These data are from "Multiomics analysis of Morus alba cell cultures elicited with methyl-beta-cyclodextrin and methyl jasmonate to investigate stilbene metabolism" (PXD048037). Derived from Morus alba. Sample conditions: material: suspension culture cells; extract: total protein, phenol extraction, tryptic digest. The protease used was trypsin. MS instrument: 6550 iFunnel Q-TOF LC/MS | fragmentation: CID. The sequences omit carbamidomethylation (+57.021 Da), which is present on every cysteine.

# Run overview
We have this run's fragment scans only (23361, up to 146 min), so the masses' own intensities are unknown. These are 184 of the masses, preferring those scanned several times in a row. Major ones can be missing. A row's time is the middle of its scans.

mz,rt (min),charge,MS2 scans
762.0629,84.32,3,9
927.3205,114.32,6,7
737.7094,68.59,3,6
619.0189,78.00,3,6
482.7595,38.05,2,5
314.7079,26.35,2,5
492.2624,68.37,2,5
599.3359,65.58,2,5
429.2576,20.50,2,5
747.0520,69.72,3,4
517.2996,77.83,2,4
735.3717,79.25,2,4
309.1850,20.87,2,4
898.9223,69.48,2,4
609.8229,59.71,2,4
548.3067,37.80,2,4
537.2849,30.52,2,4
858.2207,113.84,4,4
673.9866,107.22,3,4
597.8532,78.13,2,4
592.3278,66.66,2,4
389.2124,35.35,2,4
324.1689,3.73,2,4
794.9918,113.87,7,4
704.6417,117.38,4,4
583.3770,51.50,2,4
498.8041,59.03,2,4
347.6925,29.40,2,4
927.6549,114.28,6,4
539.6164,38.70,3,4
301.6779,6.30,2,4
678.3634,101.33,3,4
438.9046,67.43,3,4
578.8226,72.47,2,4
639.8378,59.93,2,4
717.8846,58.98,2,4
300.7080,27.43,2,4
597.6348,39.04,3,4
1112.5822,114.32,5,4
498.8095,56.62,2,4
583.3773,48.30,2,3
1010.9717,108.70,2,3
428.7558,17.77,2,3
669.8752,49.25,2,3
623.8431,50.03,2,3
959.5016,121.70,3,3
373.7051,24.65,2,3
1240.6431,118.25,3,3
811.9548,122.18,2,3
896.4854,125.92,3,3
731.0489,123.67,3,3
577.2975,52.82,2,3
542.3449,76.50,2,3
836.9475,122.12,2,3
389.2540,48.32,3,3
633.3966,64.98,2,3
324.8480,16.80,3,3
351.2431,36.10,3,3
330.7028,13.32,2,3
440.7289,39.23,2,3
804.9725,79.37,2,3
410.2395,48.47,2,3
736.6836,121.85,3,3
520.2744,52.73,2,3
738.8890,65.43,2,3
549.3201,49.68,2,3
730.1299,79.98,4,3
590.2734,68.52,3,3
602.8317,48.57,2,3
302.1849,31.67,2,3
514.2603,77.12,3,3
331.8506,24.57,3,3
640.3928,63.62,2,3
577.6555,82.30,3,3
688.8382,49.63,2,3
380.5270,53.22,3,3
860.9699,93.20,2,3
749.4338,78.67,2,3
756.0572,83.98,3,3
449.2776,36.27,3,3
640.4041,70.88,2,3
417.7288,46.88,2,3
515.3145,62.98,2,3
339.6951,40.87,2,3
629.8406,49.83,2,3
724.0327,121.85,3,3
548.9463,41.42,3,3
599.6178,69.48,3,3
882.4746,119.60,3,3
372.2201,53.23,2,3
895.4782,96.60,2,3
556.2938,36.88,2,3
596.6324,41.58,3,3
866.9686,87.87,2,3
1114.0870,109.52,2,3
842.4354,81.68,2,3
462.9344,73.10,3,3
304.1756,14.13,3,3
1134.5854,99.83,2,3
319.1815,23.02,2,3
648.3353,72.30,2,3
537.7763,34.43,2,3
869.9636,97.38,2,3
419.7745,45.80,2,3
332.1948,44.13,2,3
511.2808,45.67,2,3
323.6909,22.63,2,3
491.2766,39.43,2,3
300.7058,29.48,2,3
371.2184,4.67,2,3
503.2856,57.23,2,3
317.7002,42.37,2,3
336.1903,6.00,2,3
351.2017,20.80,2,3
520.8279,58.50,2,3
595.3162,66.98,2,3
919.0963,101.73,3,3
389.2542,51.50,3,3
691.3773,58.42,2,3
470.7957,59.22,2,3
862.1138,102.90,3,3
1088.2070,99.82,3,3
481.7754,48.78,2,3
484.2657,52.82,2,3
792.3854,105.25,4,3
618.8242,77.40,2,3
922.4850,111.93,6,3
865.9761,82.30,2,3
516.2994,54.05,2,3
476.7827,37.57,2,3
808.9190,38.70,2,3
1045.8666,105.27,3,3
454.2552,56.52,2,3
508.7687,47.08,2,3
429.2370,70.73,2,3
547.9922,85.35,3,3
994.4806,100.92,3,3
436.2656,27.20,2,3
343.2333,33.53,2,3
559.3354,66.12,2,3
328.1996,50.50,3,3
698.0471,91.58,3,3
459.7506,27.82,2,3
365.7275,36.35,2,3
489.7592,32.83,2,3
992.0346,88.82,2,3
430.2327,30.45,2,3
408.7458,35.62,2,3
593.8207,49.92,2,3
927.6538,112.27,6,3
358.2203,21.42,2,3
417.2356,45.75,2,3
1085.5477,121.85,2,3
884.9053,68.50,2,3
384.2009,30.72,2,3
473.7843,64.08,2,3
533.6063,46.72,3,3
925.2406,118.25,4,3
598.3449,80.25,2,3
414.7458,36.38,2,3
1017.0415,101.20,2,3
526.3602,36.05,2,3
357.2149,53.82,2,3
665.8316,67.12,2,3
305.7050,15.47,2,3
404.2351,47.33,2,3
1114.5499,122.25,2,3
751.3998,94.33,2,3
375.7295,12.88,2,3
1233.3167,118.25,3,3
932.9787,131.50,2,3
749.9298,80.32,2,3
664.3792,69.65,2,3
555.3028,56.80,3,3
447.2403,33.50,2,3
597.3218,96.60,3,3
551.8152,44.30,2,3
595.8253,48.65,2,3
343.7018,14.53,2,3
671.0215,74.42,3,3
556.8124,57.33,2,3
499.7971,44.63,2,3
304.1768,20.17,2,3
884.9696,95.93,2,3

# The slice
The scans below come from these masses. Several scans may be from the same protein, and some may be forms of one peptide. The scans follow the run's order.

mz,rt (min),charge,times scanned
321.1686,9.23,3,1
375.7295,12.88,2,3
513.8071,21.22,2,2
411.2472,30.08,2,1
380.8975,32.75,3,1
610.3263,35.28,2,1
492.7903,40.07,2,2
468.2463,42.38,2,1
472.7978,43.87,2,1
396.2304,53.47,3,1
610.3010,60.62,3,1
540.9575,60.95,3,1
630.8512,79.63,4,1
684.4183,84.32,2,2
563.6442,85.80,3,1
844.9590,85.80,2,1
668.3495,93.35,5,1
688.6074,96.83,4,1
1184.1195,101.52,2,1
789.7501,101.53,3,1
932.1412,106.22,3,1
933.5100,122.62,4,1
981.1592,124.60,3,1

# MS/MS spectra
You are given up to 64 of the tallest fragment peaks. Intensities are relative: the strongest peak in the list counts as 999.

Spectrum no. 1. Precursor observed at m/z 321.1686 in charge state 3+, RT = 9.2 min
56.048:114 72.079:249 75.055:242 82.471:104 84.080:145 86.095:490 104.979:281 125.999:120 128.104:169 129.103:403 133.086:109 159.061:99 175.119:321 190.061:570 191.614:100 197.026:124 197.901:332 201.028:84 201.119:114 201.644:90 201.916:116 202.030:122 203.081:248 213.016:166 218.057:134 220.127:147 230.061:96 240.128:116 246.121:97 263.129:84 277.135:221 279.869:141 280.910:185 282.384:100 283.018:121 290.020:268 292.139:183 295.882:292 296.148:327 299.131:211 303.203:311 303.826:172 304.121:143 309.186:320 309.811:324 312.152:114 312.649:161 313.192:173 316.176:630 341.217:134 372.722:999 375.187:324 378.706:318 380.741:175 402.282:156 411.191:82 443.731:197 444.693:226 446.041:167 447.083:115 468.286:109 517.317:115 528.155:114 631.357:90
What each peak is: imm V = 72.08, imm K-NH3 = 84.08, imm L/I = 86.10, y1 = 175.12, a2 = 190.06, y3²⁺ = 201.64, b2 = 218.06, y5²⁺ = 316.18, y6²⁺ = 372.72, y3 = 402.28, y7-H2O²⁺ = 443.73, y4 = 517.32, y5 = 631.36
Best candidate: GCINDVKR
Est. probability: 98%

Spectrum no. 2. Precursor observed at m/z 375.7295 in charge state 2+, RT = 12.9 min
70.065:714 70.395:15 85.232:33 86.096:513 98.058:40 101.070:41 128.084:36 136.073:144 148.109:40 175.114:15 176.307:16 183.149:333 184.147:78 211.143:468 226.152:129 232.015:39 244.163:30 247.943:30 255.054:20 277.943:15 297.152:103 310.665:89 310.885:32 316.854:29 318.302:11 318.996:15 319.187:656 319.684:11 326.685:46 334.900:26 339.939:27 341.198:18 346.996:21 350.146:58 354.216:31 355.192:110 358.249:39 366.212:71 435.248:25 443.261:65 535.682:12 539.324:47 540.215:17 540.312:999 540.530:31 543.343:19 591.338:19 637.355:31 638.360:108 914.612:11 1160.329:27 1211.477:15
What each peak is: imm P = 70.07, imm L/I = 86.10, imm Q = 101.07, a2 = 183.15, b2 = 211.14, y2-H2O = 226.15, y2 = 244.16, internal PAQ = 297.15, y6²⁺ = 319.19, y3-NH3 = 355.19, y4 = 443.26, y5 = 540.31, y6 = 637.36
Best candidate: LPPAQPK
Est. probability: 80%

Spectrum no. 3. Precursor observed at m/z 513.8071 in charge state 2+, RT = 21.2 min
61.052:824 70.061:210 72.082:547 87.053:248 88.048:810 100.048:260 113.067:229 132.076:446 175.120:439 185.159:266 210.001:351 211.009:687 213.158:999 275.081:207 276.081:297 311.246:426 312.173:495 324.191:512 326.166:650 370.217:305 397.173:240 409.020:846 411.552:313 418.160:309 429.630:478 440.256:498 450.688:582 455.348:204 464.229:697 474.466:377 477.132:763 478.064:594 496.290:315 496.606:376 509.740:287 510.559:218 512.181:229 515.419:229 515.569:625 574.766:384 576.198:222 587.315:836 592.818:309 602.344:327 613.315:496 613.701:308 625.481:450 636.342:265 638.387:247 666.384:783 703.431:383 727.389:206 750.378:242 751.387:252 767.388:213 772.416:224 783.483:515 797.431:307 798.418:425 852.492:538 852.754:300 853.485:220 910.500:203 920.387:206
What each peak is: imm V = 72.08, y1 = 175.12, b2 = 213.16, y5 = 587.32, b6 = 666.38, y7-NH3 = 797.43, b8 = 852.49, y8-NH3 = 910.50
Best candidate: VLARPEVSR
Est. probability: 90%

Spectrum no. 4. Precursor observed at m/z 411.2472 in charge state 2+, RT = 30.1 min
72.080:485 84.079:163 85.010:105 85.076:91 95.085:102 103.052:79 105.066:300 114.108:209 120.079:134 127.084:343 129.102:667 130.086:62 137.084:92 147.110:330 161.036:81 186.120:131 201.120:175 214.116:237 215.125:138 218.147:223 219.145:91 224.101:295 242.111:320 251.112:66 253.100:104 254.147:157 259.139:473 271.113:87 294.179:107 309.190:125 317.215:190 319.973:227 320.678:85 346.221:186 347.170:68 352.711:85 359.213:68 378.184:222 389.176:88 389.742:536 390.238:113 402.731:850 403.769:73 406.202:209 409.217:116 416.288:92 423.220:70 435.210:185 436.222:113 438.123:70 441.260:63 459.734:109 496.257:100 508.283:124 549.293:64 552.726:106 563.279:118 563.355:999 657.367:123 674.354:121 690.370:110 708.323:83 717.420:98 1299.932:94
What each peak is: imm V = 72.08, imm K-NH3 = 84.08, imm F = 120.08, y1-H2O = 129.10, y1-NH3 = 130.09, y1 = 147.11, y2-NH3 = 201.12, y2 = 218.15, b2-NH3 = 242.11, b2 = 259.14, y3 = 317.22, y6-NH3²⁺ = 359.21, b3-NH3 = 389.18, precursor-NH3²⁺ = 402.73, b3 = 406.20, y4 = 416.29, y5 = 563.36, b6-H2O = 657.37, y6-NH3 = 717.42
Best candidate: SK[+43.0058]FVVAK
Est. probability: 70%
Alternative assignments: [+43.0058]-SKFVVAK (prob. 15%)

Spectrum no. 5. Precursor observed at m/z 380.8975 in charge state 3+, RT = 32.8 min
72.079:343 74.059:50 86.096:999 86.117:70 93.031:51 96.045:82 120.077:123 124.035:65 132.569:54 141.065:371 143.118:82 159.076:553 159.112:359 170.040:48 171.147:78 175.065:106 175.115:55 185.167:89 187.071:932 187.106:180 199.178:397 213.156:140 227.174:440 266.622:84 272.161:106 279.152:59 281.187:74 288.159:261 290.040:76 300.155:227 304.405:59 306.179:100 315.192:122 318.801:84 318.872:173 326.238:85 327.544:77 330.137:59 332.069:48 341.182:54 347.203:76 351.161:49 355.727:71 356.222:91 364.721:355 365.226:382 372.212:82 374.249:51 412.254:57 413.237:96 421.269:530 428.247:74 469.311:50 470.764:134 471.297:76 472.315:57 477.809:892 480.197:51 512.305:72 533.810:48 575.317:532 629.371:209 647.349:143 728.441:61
What each peak is: imm V = 72.08, imm T = 74.06, imm L/I = 86.10, a2 = 159.08, b2 = 187.07, internal LL-CO = 199.18, internal LL = 227.17, a3 = 272.16, b3 = 300.16, y6-H2O²⁺ = 306.18, y6²⁺ = 315.19, y9³⁺ = 318.87, y7²⁺ = 364.72, y3 = 374.25, y8-H2O²⁺ = 412.25, b4 = 413.24, y8²⁺ = 421.27, y4 = 471.30, y9²⁺ = 477.81, b5 = 512.31, y10-NH3²⁺ = 533.81, y6 = 629.37, y7 = 728.44
Best candidate: GELLVGTPAKR
Est. probability: 99%

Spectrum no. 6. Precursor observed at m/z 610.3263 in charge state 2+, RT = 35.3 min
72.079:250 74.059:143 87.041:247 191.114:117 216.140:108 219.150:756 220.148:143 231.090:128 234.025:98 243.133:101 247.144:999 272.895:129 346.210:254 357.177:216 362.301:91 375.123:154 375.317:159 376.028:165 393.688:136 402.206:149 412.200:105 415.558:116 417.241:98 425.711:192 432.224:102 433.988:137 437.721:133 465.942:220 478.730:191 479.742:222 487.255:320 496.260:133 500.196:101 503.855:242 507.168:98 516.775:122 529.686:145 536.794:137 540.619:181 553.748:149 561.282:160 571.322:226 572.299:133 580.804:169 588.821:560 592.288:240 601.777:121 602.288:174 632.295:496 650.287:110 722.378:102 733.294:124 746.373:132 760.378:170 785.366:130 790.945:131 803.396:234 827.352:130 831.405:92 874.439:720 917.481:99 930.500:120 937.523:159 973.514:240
What each peak is: imm V = 72.08, a2 = 219.15, b2 = 247.14, b3 = 346.21, y6-NH3²⁺ = 393.69, y6²⁺ = 402.21, y3 = 432.22, y7²⁺ = 437.72, y8²⁺ = 487.26, y9²⁺ = 536.79, b5-NH3 = 571.32, y5 = 632.30, y6 = 803.40, y7 = 874.44, y8 = 973.51
Best candidate: FVVAK[+43.0058]AEQER
Est. probability: 90%

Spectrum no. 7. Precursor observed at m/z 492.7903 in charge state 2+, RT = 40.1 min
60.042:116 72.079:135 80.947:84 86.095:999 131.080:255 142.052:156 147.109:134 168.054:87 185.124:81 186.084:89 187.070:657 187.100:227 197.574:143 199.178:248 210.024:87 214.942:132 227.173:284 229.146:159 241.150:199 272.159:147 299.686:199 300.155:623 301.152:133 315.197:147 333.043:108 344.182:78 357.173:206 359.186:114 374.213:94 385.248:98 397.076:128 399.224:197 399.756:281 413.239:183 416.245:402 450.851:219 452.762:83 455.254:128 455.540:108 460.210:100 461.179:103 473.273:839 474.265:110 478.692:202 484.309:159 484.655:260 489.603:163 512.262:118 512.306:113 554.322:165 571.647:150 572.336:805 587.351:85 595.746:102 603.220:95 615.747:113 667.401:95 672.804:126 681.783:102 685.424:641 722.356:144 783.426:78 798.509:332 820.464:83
Against scan 5, this peptide measures about 156.10 Da lighter. Recurring here: scan 5's b2, b3, b4 and b5. Shifted by that mass, divided by the ion's charge: scan 5's y4 to 315.20 (y3 here), y6 to 473.27 (y5 here), y7 to 572.34 (y6 here), y9²⁺ to 399.76 (y8²⁺ here).
What each peak is: imm V = 72.08, imm L/I = 86.10, b2 = 187.07, internal LL-CO = 199.18, internal LL = 227.17, a3 = 272.16, b3 = 300.16, y3 = 315.20, y4-NH3 = 399.22, y8²⁺ = 399.76, b4 = 413.24, y4 = 416.25, y5-H2O = 455.25, y5 = 473.27, a5 = 484.31, b5 = 512.31, y6-H2O = 554.32, y6 = 572.34, y7-H2O = 667.40, y7 = 685.42, y8 = 798.51, b9-H2O = 820.46
Best candidate: GELLVGTPAK
Est. probability: 99%

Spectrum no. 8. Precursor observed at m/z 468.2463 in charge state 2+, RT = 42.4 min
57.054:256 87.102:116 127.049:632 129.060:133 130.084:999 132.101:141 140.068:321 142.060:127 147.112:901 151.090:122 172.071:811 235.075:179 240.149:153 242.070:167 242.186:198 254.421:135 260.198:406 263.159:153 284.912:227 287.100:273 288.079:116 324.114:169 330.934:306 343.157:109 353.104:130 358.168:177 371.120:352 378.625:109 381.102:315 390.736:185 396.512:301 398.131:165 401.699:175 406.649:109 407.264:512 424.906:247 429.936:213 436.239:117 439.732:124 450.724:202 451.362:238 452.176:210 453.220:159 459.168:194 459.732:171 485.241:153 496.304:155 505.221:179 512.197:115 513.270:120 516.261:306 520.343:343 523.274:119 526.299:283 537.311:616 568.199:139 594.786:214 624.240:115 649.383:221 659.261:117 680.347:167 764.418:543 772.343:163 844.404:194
What each peak is: y1 = 147.11, b2 = 172.07, y2-H2O = 242.19, y2 = 260.20, b3 = 287.10, b4-H2O = 398.13, y3 = 407.26, y7²⁺ = 439.73, precursor-NH3²⁺ = 459.73, b5-NH3 = 512.20, y4 = 520.34, y5 = 649.38, b6-NH3 = 659.26, y6 = 764.42, b7-NH3 = 772.34
Best candidate: GNDEIFIK
Est. probability: 99%

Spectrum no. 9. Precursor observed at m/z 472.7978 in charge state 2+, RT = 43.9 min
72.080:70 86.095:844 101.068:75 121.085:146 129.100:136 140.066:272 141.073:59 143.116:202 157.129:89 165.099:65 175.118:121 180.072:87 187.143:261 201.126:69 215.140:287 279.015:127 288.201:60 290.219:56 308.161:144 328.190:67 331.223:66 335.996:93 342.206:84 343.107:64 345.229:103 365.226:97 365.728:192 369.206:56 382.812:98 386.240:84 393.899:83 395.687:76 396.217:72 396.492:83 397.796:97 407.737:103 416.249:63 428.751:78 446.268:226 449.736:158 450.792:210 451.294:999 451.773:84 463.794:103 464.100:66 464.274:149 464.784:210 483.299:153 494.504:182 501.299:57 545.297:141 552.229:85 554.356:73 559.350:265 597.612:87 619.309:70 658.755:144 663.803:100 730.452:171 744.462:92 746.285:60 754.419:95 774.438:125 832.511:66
What each peak is: imm L/I = 86.10, y1 = 175.12, a2 = 187.14, b2 = 215.14, y2 = 288.20, y3-NH3 = 328.19, y3 = 345.23, y6²⁺ = 365.73, b3-NH3 = 369.21, b3 = 386.24, y7-NH3²⁺ = 407.74, y7²⁺ = 416.25, y4 = 446.27, precursor-H2O²⁺ = 463.79, precursor-NH3²⁺ = 464.27, y5 = 559.35, y6 = 730.45
Best candidate: LTK[+43.0058]LTGLR
Est. probability: 90%

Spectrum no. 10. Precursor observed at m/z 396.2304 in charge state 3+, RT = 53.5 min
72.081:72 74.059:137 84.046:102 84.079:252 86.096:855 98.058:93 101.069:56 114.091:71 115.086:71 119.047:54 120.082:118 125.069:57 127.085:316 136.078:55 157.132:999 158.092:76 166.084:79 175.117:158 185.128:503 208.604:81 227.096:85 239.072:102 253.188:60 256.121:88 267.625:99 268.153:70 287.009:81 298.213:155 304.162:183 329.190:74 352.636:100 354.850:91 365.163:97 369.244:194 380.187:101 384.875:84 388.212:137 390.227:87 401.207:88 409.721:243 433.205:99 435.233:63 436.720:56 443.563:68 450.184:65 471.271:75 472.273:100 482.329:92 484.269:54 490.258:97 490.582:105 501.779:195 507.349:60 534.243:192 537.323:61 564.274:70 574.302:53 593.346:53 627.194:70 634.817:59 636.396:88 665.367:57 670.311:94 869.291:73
What each peak is: imm T = 74.06, imm L/I = 86.10, a2 = 157.13, y1-NH3 = 158.09, y1 = 175.12, b2 = 185.13, y4²⁺ = 267.63, b3 = 298.21, y2 = 304.16, b4 = 369.24, precursor-H2O³⁺ = 390.23, y6-NH3²⁺ = 401.21, y6²⁺ = 409.72, y3 = 433.21, y7-NH3²⁺ = 436.72, b5 = 482.33, y8²⁺ = 501.78, y4 = 534.24, b6-NH3 = 636.40
Best candidate: ALLALK[+43.0058]TEER
Est. probability: 90%

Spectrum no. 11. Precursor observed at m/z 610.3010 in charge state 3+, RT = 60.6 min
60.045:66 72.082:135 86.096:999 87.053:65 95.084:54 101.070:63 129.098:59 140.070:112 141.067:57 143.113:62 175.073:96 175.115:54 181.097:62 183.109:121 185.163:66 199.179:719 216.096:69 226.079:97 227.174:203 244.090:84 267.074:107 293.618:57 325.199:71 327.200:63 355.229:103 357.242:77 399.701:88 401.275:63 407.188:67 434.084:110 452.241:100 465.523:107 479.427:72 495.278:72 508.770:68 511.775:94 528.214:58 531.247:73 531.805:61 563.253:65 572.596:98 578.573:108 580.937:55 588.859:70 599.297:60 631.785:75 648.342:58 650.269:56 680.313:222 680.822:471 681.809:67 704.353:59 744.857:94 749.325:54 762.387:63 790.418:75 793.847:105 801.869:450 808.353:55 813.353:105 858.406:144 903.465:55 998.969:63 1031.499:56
What each peak is: nothing assigned
Best candidate: no peptide assigned

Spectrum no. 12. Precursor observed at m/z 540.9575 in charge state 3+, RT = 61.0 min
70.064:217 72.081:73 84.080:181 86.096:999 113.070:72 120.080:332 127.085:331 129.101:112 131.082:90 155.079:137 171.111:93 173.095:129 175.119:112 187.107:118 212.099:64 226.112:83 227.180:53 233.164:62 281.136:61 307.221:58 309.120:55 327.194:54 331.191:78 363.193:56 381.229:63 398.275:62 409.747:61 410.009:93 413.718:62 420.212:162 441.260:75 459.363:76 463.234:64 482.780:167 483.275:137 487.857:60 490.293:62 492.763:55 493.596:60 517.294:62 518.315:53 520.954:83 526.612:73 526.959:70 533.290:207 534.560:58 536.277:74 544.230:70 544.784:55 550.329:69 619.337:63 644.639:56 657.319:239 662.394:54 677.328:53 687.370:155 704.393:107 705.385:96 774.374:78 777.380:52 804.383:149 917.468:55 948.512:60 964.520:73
What each peak is: imm K-NH3 = 84.08, imm L/I = 86.10, imm F = 120.08, y1-H2O = 129.10, internal LG = 171.11, y3-H2O²⁺ = 173.10, y3 = 363.19, internal IK[+43.0058]L = 398.28, y4 = 420.21, y8²⁺ = 482.78, y5 = 533.29, b9-NH3²⁺ = 536.28, b5 = 544.23, b9²⁺ = 544.78, b6 = 657.32, y6-NH3 = 687.37, y6 = 704.39, b7 = 804.38, b8 = 917.47
Best candidate: KGNDEIFIK[+43.0058]LGSEK
Est. probability: 90%

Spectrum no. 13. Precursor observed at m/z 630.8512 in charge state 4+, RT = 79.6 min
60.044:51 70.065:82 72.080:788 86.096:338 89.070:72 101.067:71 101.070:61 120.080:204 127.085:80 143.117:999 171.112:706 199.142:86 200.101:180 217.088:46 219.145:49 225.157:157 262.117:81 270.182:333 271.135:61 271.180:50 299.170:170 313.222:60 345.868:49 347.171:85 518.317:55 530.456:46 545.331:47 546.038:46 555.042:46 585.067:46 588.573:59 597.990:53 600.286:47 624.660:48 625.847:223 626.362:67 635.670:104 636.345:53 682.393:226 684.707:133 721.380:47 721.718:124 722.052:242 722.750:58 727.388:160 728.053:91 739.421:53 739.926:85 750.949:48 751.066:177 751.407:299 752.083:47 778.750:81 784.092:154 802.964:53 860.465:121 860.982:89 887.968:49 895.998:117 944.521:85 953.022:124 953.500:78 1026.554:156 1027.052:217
What each peak is: imm S = 60.04, imm P = 70.07, imm V = 72.08, imm L/I = 86.10, imm Q = 101.07, imm F = 120.08, a2 = 143.12, b2 = 171.11, internal VV = 199.14, internal AQ = 200.10, internal FN = 262.12, b3 = 270.18, internal VAQ = 299.17, internal AQF = 347.17, y5 = 545.33, y11²⁺ = 625.85, y17³⁺ = 635.67, y12²⁺ = 682.39, y18³⁺ = 684.71, y19³⁺ = 727.39, y20³⁺ = 751.07, y21³⁺ = 784.09, y14²⁺ = 802.96, y15²⁺ = 860.47, y16²⁺ = 896.00, y17-NH3²⁺ = 944.52, y17²⁺ = 953.02, y18²⁺ = 1026.55, y18²⁺ M+1 = 1027.05
Best candidate: AVVAQFNADQLLTDRPHVSALVR
Est. probability: 99%

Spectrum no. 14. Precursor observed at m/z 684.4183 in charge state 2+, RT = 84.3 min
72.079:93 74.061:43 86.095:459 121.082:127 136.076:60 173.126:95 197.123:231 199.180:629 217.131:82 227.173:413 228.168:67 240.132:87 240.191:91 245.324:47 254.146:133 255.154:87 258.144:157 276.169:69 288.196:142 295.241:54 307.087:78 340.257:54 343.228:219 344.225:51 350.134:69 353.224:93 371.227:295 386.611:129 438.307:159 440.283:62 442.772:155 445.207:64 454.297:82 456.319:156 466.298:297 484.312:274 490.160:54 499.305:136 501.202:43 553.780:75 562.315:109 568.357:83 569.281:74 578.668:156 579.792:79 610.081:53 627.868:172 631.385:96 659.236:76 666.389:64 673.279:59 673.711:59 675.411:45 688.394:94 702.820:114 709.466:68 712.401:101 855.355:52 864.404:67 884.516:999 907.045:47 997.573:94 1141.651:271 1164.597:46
What each peak is: imm V = 72.08, imm T = 74.06, imm L/I = 86.10, a2 = 199.18, b2 = 227.17, internal IGS-H2O = 240.13, internal IGS = 258.14, b4-H2O = 353.22, b4 = 371.23, a5 = 456.32, b5-H2O = 466.30, b5 = 484.31, y9²⁺ = 499.31, y12²⁺ = 627.87, y5 = 631.39, precursor-H2O²⁺ = 675.41, y6 = 688.39, y8 = 884.52, y11 = 1141.65
Best candidate: IIGSLPVGLTELR
Est. probability: 99%

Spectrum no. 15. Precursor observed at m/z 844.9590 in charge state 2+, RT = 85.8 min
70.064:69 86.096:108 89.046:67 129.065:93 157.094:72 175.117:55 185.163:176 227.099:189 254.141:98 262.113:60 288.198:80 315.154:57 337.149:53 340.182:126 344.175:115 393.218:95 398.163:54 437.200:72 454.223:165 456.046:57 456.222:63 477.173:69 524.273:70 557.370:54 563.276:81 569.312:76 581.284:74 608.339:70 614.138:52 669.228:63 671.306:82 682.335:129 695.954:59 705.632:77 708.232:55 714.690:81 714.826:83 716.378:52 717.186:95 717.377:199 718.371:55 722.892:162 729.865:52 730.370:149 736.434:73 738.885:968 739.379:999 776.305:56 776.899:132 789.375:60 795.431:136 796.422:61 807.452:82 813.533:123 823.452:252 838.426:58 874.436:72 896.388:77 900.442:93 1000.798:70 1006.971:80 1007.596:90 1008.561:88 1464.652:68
What each peak is: imm P = 70.06, imm L/I = 86.10, y1 = 175.12, a2 = 185.16, y3 = 393.22, y4 = 524.27, y5 = 581.28, y6 = 682.34, y13-NH3²⁺ = 730.37, y13²⁺ = 738.89, y7 = 795.43, b9 = 1007.60
Best candidate: VLPELNGK[+43.0058]LTGMAFR
Est. probability: 30%
Alternative assignments: [+43.0058]-VLPELNGKLTGMAFR (prob. 15%)

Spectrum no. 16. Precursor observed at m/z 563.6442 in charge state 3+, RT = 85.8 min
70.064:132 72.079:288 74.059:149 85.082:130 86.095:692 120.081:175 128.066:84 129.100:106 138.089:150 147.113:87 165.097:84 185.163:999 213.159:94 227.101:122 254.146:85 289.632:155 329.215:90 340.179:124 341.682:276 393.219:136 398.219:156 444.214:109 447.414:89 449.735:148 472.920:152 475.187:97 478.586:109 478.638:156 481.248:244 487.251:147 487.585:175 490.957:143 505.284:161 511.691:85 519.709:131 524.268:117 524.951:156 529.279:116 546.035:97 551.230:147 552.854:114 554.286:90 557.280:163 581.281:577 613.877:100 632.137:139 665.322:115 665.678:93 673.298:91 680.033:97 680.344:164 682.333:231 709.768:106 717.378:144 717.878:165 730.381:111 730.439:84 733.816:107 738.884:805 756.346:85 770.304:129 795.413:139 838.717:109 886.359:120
What each peak is: imm P = 70.06, imm V = 72.08, imm T = 74.06, imm L/I = 86.10, imm F = 120.08, a2 = 185.16, b2 = 213.16, internal PE = 227.10, y3 = 393.22, y7²⁺ = 398.22, y4 = 524.27, y5 = 581.28, y6 = 682.33, y13-NH3²⁺ = 730.38, y13²⁺ = 738.88, y7 = 795.41
Best candidate: VLPELNGK[+43.0058]LTGMAFR
Est. probability: 35%

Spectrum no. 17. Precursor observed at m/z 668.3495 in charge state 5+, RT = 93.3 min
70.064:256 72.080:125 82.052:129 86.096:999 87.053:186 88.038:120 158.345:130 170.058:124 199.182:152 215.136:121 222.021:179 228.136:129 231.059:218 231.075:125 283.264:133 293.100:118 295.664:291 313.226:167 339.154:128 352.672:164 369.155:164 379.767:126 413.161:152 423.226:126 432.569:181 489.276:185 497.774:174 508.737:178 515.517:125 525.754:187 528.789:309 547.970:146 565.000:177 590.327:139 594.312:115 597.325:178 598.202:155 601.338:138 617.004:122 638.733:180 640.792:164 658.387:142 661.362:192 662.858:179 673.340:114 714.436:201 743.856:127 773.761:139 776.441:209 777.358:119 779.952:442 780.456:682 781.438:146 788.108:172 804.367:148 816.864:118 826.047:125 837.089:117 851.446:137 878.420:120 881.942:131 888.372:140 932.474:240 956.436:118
What each peak is: imm P = 70.06, imm L/I = 86.10, imm N = 87.05, imm D = 88.04, b5²⁺ = 295.66, y8²⁺ = 423.23, y4 = 489.28, b5 = 590.33, y6 = 661.36, b7 = 851.45, y9 = 932.47
Best candidate: [+27.9949]-IITHPNFNGNTLDNDIMLIKLSSPATLNSR
Est. probability: 35%

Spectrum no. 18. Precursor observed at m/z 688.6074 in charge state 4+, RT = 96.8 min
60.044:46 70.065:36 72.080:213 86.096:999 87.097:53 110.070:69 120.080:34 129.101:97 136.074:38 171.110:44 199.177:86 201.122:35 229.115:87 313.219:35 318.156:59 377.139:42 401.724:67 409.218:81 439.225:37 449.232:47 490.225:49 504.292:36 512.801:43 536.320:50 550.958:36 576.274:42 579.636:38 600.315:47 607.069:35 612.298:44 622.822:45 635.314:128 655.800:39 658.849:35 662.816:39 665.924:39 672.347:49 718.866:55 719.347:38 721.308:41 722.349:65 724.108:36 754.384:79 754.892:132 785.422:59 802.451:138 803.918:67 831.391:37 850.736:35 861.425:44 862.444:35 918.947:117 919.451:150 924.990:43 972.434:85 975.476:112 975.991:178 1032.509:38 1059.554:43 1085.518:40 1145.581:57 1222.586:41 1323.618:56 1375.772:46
What each peak is: imm S = 60.04, imm P = 70.07, imm V = 72.08, imm L/I = 86.10, imm L/I M+1 = 87.10, imm H = 110.07, imm F = 120.08, imm Y = 136.07, internal LS = 201.12, y5²⁺ = 318.16, b7²⁺ = 401.72, y3 = 409.22, internal THLS = 439.23, internal DFNI = 490.23, b5 = 576.27, b11²⁺ = 622.82, y5 = 635.31, b6-NH3 = 672.35, y12²⁺ = 718.87, y6 = 722.35, y13²⁺ = 754.38, y13²⁺ M+1 = 754.89, b7-NH3 = 785.42, b7 = 802.45, y14²⁺ = 803.92, y15²⁺ = 861.43, y16²⁺ = 918.95, y16²⁺ M+1 = 919.45, b17-H2O²⁺ = 924.99, y8 = 972.43, y17²⁺ = 975.48, y9 = 1085.52, b10 = 1145.58, y10 = 1222.59, y11 = 1323.62
Best candidate: AKDFNILLDDVAITHLSYSPEFSR
Est. probability: 99%

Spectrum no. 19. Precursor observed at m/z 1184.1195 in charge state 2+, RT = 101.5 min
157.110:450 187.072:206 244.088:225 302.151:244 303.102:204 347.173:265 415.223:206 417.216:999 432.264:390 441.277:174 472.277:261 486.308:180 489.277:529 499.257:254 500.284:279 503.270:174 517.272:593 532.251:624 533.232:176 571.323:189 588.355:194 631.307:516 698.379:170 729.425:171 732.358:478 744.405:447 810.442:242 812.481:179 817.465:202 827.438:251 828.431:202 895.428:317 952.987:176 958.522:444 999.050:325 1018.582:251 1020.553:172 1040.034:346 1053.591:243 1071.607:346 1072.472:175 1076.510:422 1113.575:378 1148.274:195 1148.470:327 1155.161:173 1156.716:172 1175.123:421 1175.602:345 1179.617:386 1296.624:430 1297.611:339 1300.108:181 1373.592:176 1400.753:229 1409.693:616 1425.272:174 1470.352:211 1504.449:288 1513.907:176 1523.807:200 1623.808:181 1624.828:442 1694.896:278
What each peak is: b4 = 347.17, y4 = 417.22, a6 = 489.28, b6-H2O = 499.26, b6 = 517.27, y5 = 532.25, y6 = 631.31, y7 = 732.36, b9 = 744.41, b10-H2O = 827.44, y8 = 895.43, b11 = 958.52, b12-H2O = 1053.59, b12 = 1071.61, precursor-H2O²⁺ = 1175.12, precursor-NH3²⁺ = 1175.60, y12 = 1296.62, y13 = 1409.69, y15 = 1623.81, y16 = 1694.90
Best candidate: AAFGLGVGATILNSSLYTVDGGQR
Est. probability: 90%

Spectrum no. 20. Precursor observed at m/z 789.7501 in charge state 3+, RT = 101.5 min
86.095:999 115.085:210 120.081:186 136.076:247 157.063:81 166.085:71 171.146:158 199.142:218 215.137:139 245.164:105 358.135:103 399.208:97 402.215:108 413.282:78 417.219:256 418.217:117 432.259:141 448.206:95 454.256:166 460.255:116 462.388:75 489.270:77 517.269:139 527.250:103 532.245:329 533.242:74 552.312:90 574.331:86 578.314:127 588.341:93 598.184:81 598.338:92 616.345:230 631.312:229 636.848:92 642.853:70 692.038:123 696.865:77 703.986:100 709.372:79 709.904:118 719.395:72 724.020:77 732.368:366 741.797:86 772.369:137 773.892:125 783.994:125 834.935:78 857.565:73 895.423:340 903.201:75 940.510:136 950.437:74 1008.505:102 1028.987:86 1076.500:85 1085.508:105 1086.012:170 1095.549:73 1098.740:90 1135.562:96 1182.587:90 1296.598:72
Same neutral mass as scan 19, at another charge and at about the same time. Recurring here: scan 19's b6, y4, y5, y6, y7, y8 and y12.
What each peak is: imm L/I = 86.10, a2 = 115.09, imm F = 120.08, imm Y = 136.08, internal TI = 215.14, internal DGGQ = 358.14, y4-H2O = 399.21, y4 = 417.22, a5 = 432.26, b5 = 460.26, b6 = 517.27, y5 = 532.25, b7-H2O = 598.34, b7 = 616.35, y6 = 631.31, y7 = 732.37, y8 = 895.42, b11-H2O = 940.51, y9 = 1008.51, y10 = 1095.55, y11 = 1182.59, y12 = 1296.60
Best candidate: AAFGLGVGATILNSSLYTVDGGQR
Est. probability: 99%

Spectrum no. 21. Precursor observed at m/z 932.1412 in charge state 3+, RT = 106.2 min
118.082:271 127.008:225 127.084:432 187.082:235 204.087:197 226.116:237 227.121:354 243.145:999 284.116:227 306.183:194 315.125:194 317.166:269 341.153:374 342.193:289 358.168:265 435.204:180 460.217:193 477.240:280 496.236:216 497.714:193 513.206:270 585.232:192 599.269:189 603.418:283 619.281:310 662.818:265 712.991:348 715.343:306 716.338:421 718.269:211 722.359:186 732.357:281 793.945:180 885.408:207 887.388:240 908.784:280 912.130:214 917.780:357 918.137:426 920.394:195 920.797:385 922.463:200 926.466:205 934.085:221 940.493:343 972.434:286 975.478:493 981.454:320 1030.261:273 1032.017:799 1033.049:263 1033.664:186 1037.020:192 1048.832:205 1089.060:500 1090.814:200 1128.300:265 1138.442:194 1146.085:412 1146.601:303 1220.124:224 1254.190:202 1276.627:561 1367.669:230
What each peak is: b2-NH3 = 226.12, b2 = 243.15, b3 = 358.17, b5 = 619.28, b6-NH3 = 715.34, y6 = 722.36, b6 = 732.36, y7 = 885.41, precursor-NH3³⁺ = 926.47, y8 = 972.43, y17²⁺ = 975.48, y18²⁺ = 1032.02, b18²⁺ = 1037.02, y22²⁺ = 1276.63
Best candidate: AK[+43.0058]DFNILLDDVAITHLSYSPEFSR
Est. probability: 40%

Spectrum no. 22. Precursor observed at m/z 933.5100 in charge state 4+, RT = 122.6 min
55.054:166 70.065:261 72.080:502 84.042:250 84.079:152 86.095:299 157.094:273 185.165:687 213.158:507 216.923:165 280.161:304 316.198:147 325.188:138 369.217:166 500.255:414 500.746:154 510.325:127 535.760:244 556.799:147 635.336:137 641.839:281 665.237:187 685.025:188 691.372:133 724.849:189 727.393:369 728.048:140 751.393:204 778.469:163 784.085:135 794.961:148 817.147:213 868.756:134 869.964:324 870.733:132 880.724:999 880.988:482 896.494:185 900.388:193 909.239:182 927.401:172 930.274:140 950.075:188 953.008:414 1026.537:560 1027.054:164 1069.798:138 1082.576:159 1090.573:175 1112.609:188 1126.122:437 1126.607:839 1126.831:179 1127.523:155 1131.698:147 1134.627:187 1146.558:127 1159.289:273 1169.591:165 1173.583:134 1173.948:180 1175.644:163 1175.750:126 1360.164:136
What each peak is: imm P = 70.07, imm V = 72.08, imm E-H2O = 84.04, imm L/I = 86.10, a2 = 185.17, b2 = 213.16, b5 = 510.33, b12²⁺ = 641.84, b13²⁺ = 691.37, y19³⁺ = 727.39, y21³⁺ = 784.09, y17²⁺ = 953.01, y18²⁺ = 1026.54, y19²⁺ = 1090.57
Best candidate: VLPSIGNEVMK[+43.0058]AVVAQFNADQLLTDRPHVSALVR
Est. probability: 30%

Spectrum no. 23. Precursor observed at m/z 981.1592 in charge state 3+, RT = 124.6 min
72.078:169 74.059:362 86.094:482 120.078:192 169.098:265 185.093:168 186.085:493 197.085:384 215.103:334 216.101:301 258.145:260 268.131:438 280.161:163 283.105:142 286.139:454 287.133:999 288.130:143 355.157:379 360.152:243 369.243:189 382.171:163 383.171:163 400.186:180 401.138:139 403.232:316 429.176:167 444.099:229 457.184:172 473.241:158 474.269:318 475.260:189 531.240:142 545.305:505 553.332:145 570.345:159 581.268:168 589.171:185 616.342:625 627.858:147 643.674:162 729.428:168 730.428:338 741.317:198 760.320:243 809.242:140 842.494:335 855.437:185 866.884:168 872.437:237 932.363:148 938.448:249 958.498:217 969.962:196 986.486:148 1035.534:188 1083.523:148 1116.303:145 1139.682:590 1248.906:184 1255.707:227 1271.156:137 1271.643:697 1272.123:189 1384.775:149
What each peak is: y1²⁺ = 74.06, imm F = 120.08, internal PS = 185.09, b2 = 216.10, y2-NH3 = 258.15, b3 = 287.13, b4-H2O = 383.17, y3 = 403.23, internal PFDL = 473.24, y4 = 474.27, y5 = 545.31, y11²⁺ = 570.35, y6 = 616.34, y12²⁺ = 627.86, y7 = 729.43, b7 = 760.32, a9 = 958.50, y18-NH3²⁺ = 969.96, b9 = 986.49, y11 = 1139.68, y23²⁺ = 1271.16
Best candidate: [+43.0058]-ATANPFDLLLDDDNEDPSLLIAAAQQK
Est. probability: 75%

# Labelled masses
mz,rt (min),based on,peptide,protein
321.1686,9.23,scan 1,GCINDVKR,Peptidase C14 caspase domain-containing protein (W9QR00)
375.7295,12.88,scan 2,LPPAQPK (uncertain),"Hyaluronan/mRNA-binding protein domain-containing protein (W9RPW5), if the peptide is right"
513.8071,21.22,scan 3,VLARPEVSR,Prohibitin (W9S8G3)
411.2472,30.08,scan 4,SK[+43.0058]FVVAK (site uncertain),Prohibitin (W9S8G3)
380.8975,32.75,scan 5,GELLVGTPAKR,"Heat shock 70 kDa protein, mitochondrial (W9SKK5)"
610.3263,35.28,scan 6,FVVAK[+43.0058]AEQER,Prohibitin (W9S8G3)
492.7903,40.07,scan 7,GELLVGTPAK,"Heat shock 70 kDa protein, mitochondrial (W9SKK5)"
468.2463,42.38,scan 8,GNDEIFIK,Hyaluronan/mRNA-binding protein domain-containing protein (W9RPW5)
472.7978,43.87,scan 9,LTK[+43.0058]LTGLR,Polygalacturonase inhibitor (W9SWB8)
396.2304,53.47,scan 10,ALLALK[+43.0058]TEER,Hyaluronan/mRNA-binding protein domain-containing protein (W9RPW5)
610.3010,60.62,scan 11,unlabelled,-
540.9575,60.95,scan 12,KGNDEIFIK[+43.0058]LGSEK,Hyaluronan/mRNA-binding protein domain-containing protein (W9RPW5)
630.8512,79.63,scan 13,AVVAQFNADQLLTDRPHVSALVR,Prohibitin (W9S8G3)
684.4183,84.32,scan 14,IIGSLPVGLTELR,Polygalacturonase inhibitor (W9SWB8)
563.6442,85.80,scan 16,VLPELNGK[+43.0058]LTGMAFR (only a guess),"Glyceraldehyde-3-phosphate dehydrogenase (W9R0D7), if the peptide is right"
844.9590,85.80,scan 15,VLPELNGK[+43.0058]LTGMAFR (only a guess),"Glyceraldehyde-3-phosphate dehydrogenase (W9R0D7), if the peptide is right"
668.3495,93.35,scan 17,[+27.9949]-IITHPNFNGNTLDNDIMLIKLSSPATLNSR (only a guess),"Trypsin (P00761) of Sus scrofa, a contaminant, if the peptide is right"
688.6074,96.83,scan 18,AKDFNILLDDVAITHLSYSPEFSR,Prohibitin (W9S8G3)
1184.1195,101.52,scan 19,AAFGLGVGATILNSSLYTVDGGQR,Prohibitin (W9S8G3)
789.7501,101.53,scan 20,AAFGLGVGATILNSSLYTVDGGQR,Prohibitin (W9S8G3)
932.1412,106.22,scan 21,AK[+43.0058]DFNILLDDVAITHLSYSPEFSR (only a guess),"Prohibitin (W9S8G3), if the peptide is right"
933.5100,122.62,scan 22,VLPSIGNEVMK[+43.0058]AVVAQFNADQLLTDRPHVSALVR (only a guess),"Prohibitin (W9S8G3), if the peptide is right"
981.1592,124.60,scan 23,[+43.0058]-ATANPFDLLLDDDNEDPSLLIAAAQQK (uncertain),"Hyaluronan/mRNA-binding protein domain-containing protein (W9RPW5), if the peptide is right"

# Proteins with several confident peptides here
- Scans 3, 4, 6, 13, 18, 19 and 20: 6 peptides of Prohibitin (L484_017655, W9S8G3, Morus notabilis). These scans cover residues 17-40, 99-107, 134-156, 163-186 and 201-212 of its 279 residues. Scans 21 and 22 may belong here too.
- Scans 5 and 7: 2 peptides of Heat shock 70 kDa protein, mitochondrial (L484_014800, W9SKK5, Morus notabilis). These scans cover residues 97-107 of its 669 residues.
- Scans 8, 10 and 12: 3 peptides of Hyaluronan/mRNA-binding protein domain-containing protein (L484_024026, W9RPW5, Morus notabilis). These scans cover residues 277-286 and 303-316 of its 463 residues. Scans 2 and 23 may belong here too.
- Scans 9 and 14: 2 peptides of Polygalacturonase inhibitor (L484_028061, W9SWB8, Morus notabilis). These scans cover residues 166-173 and 275-287 of its 332 residues.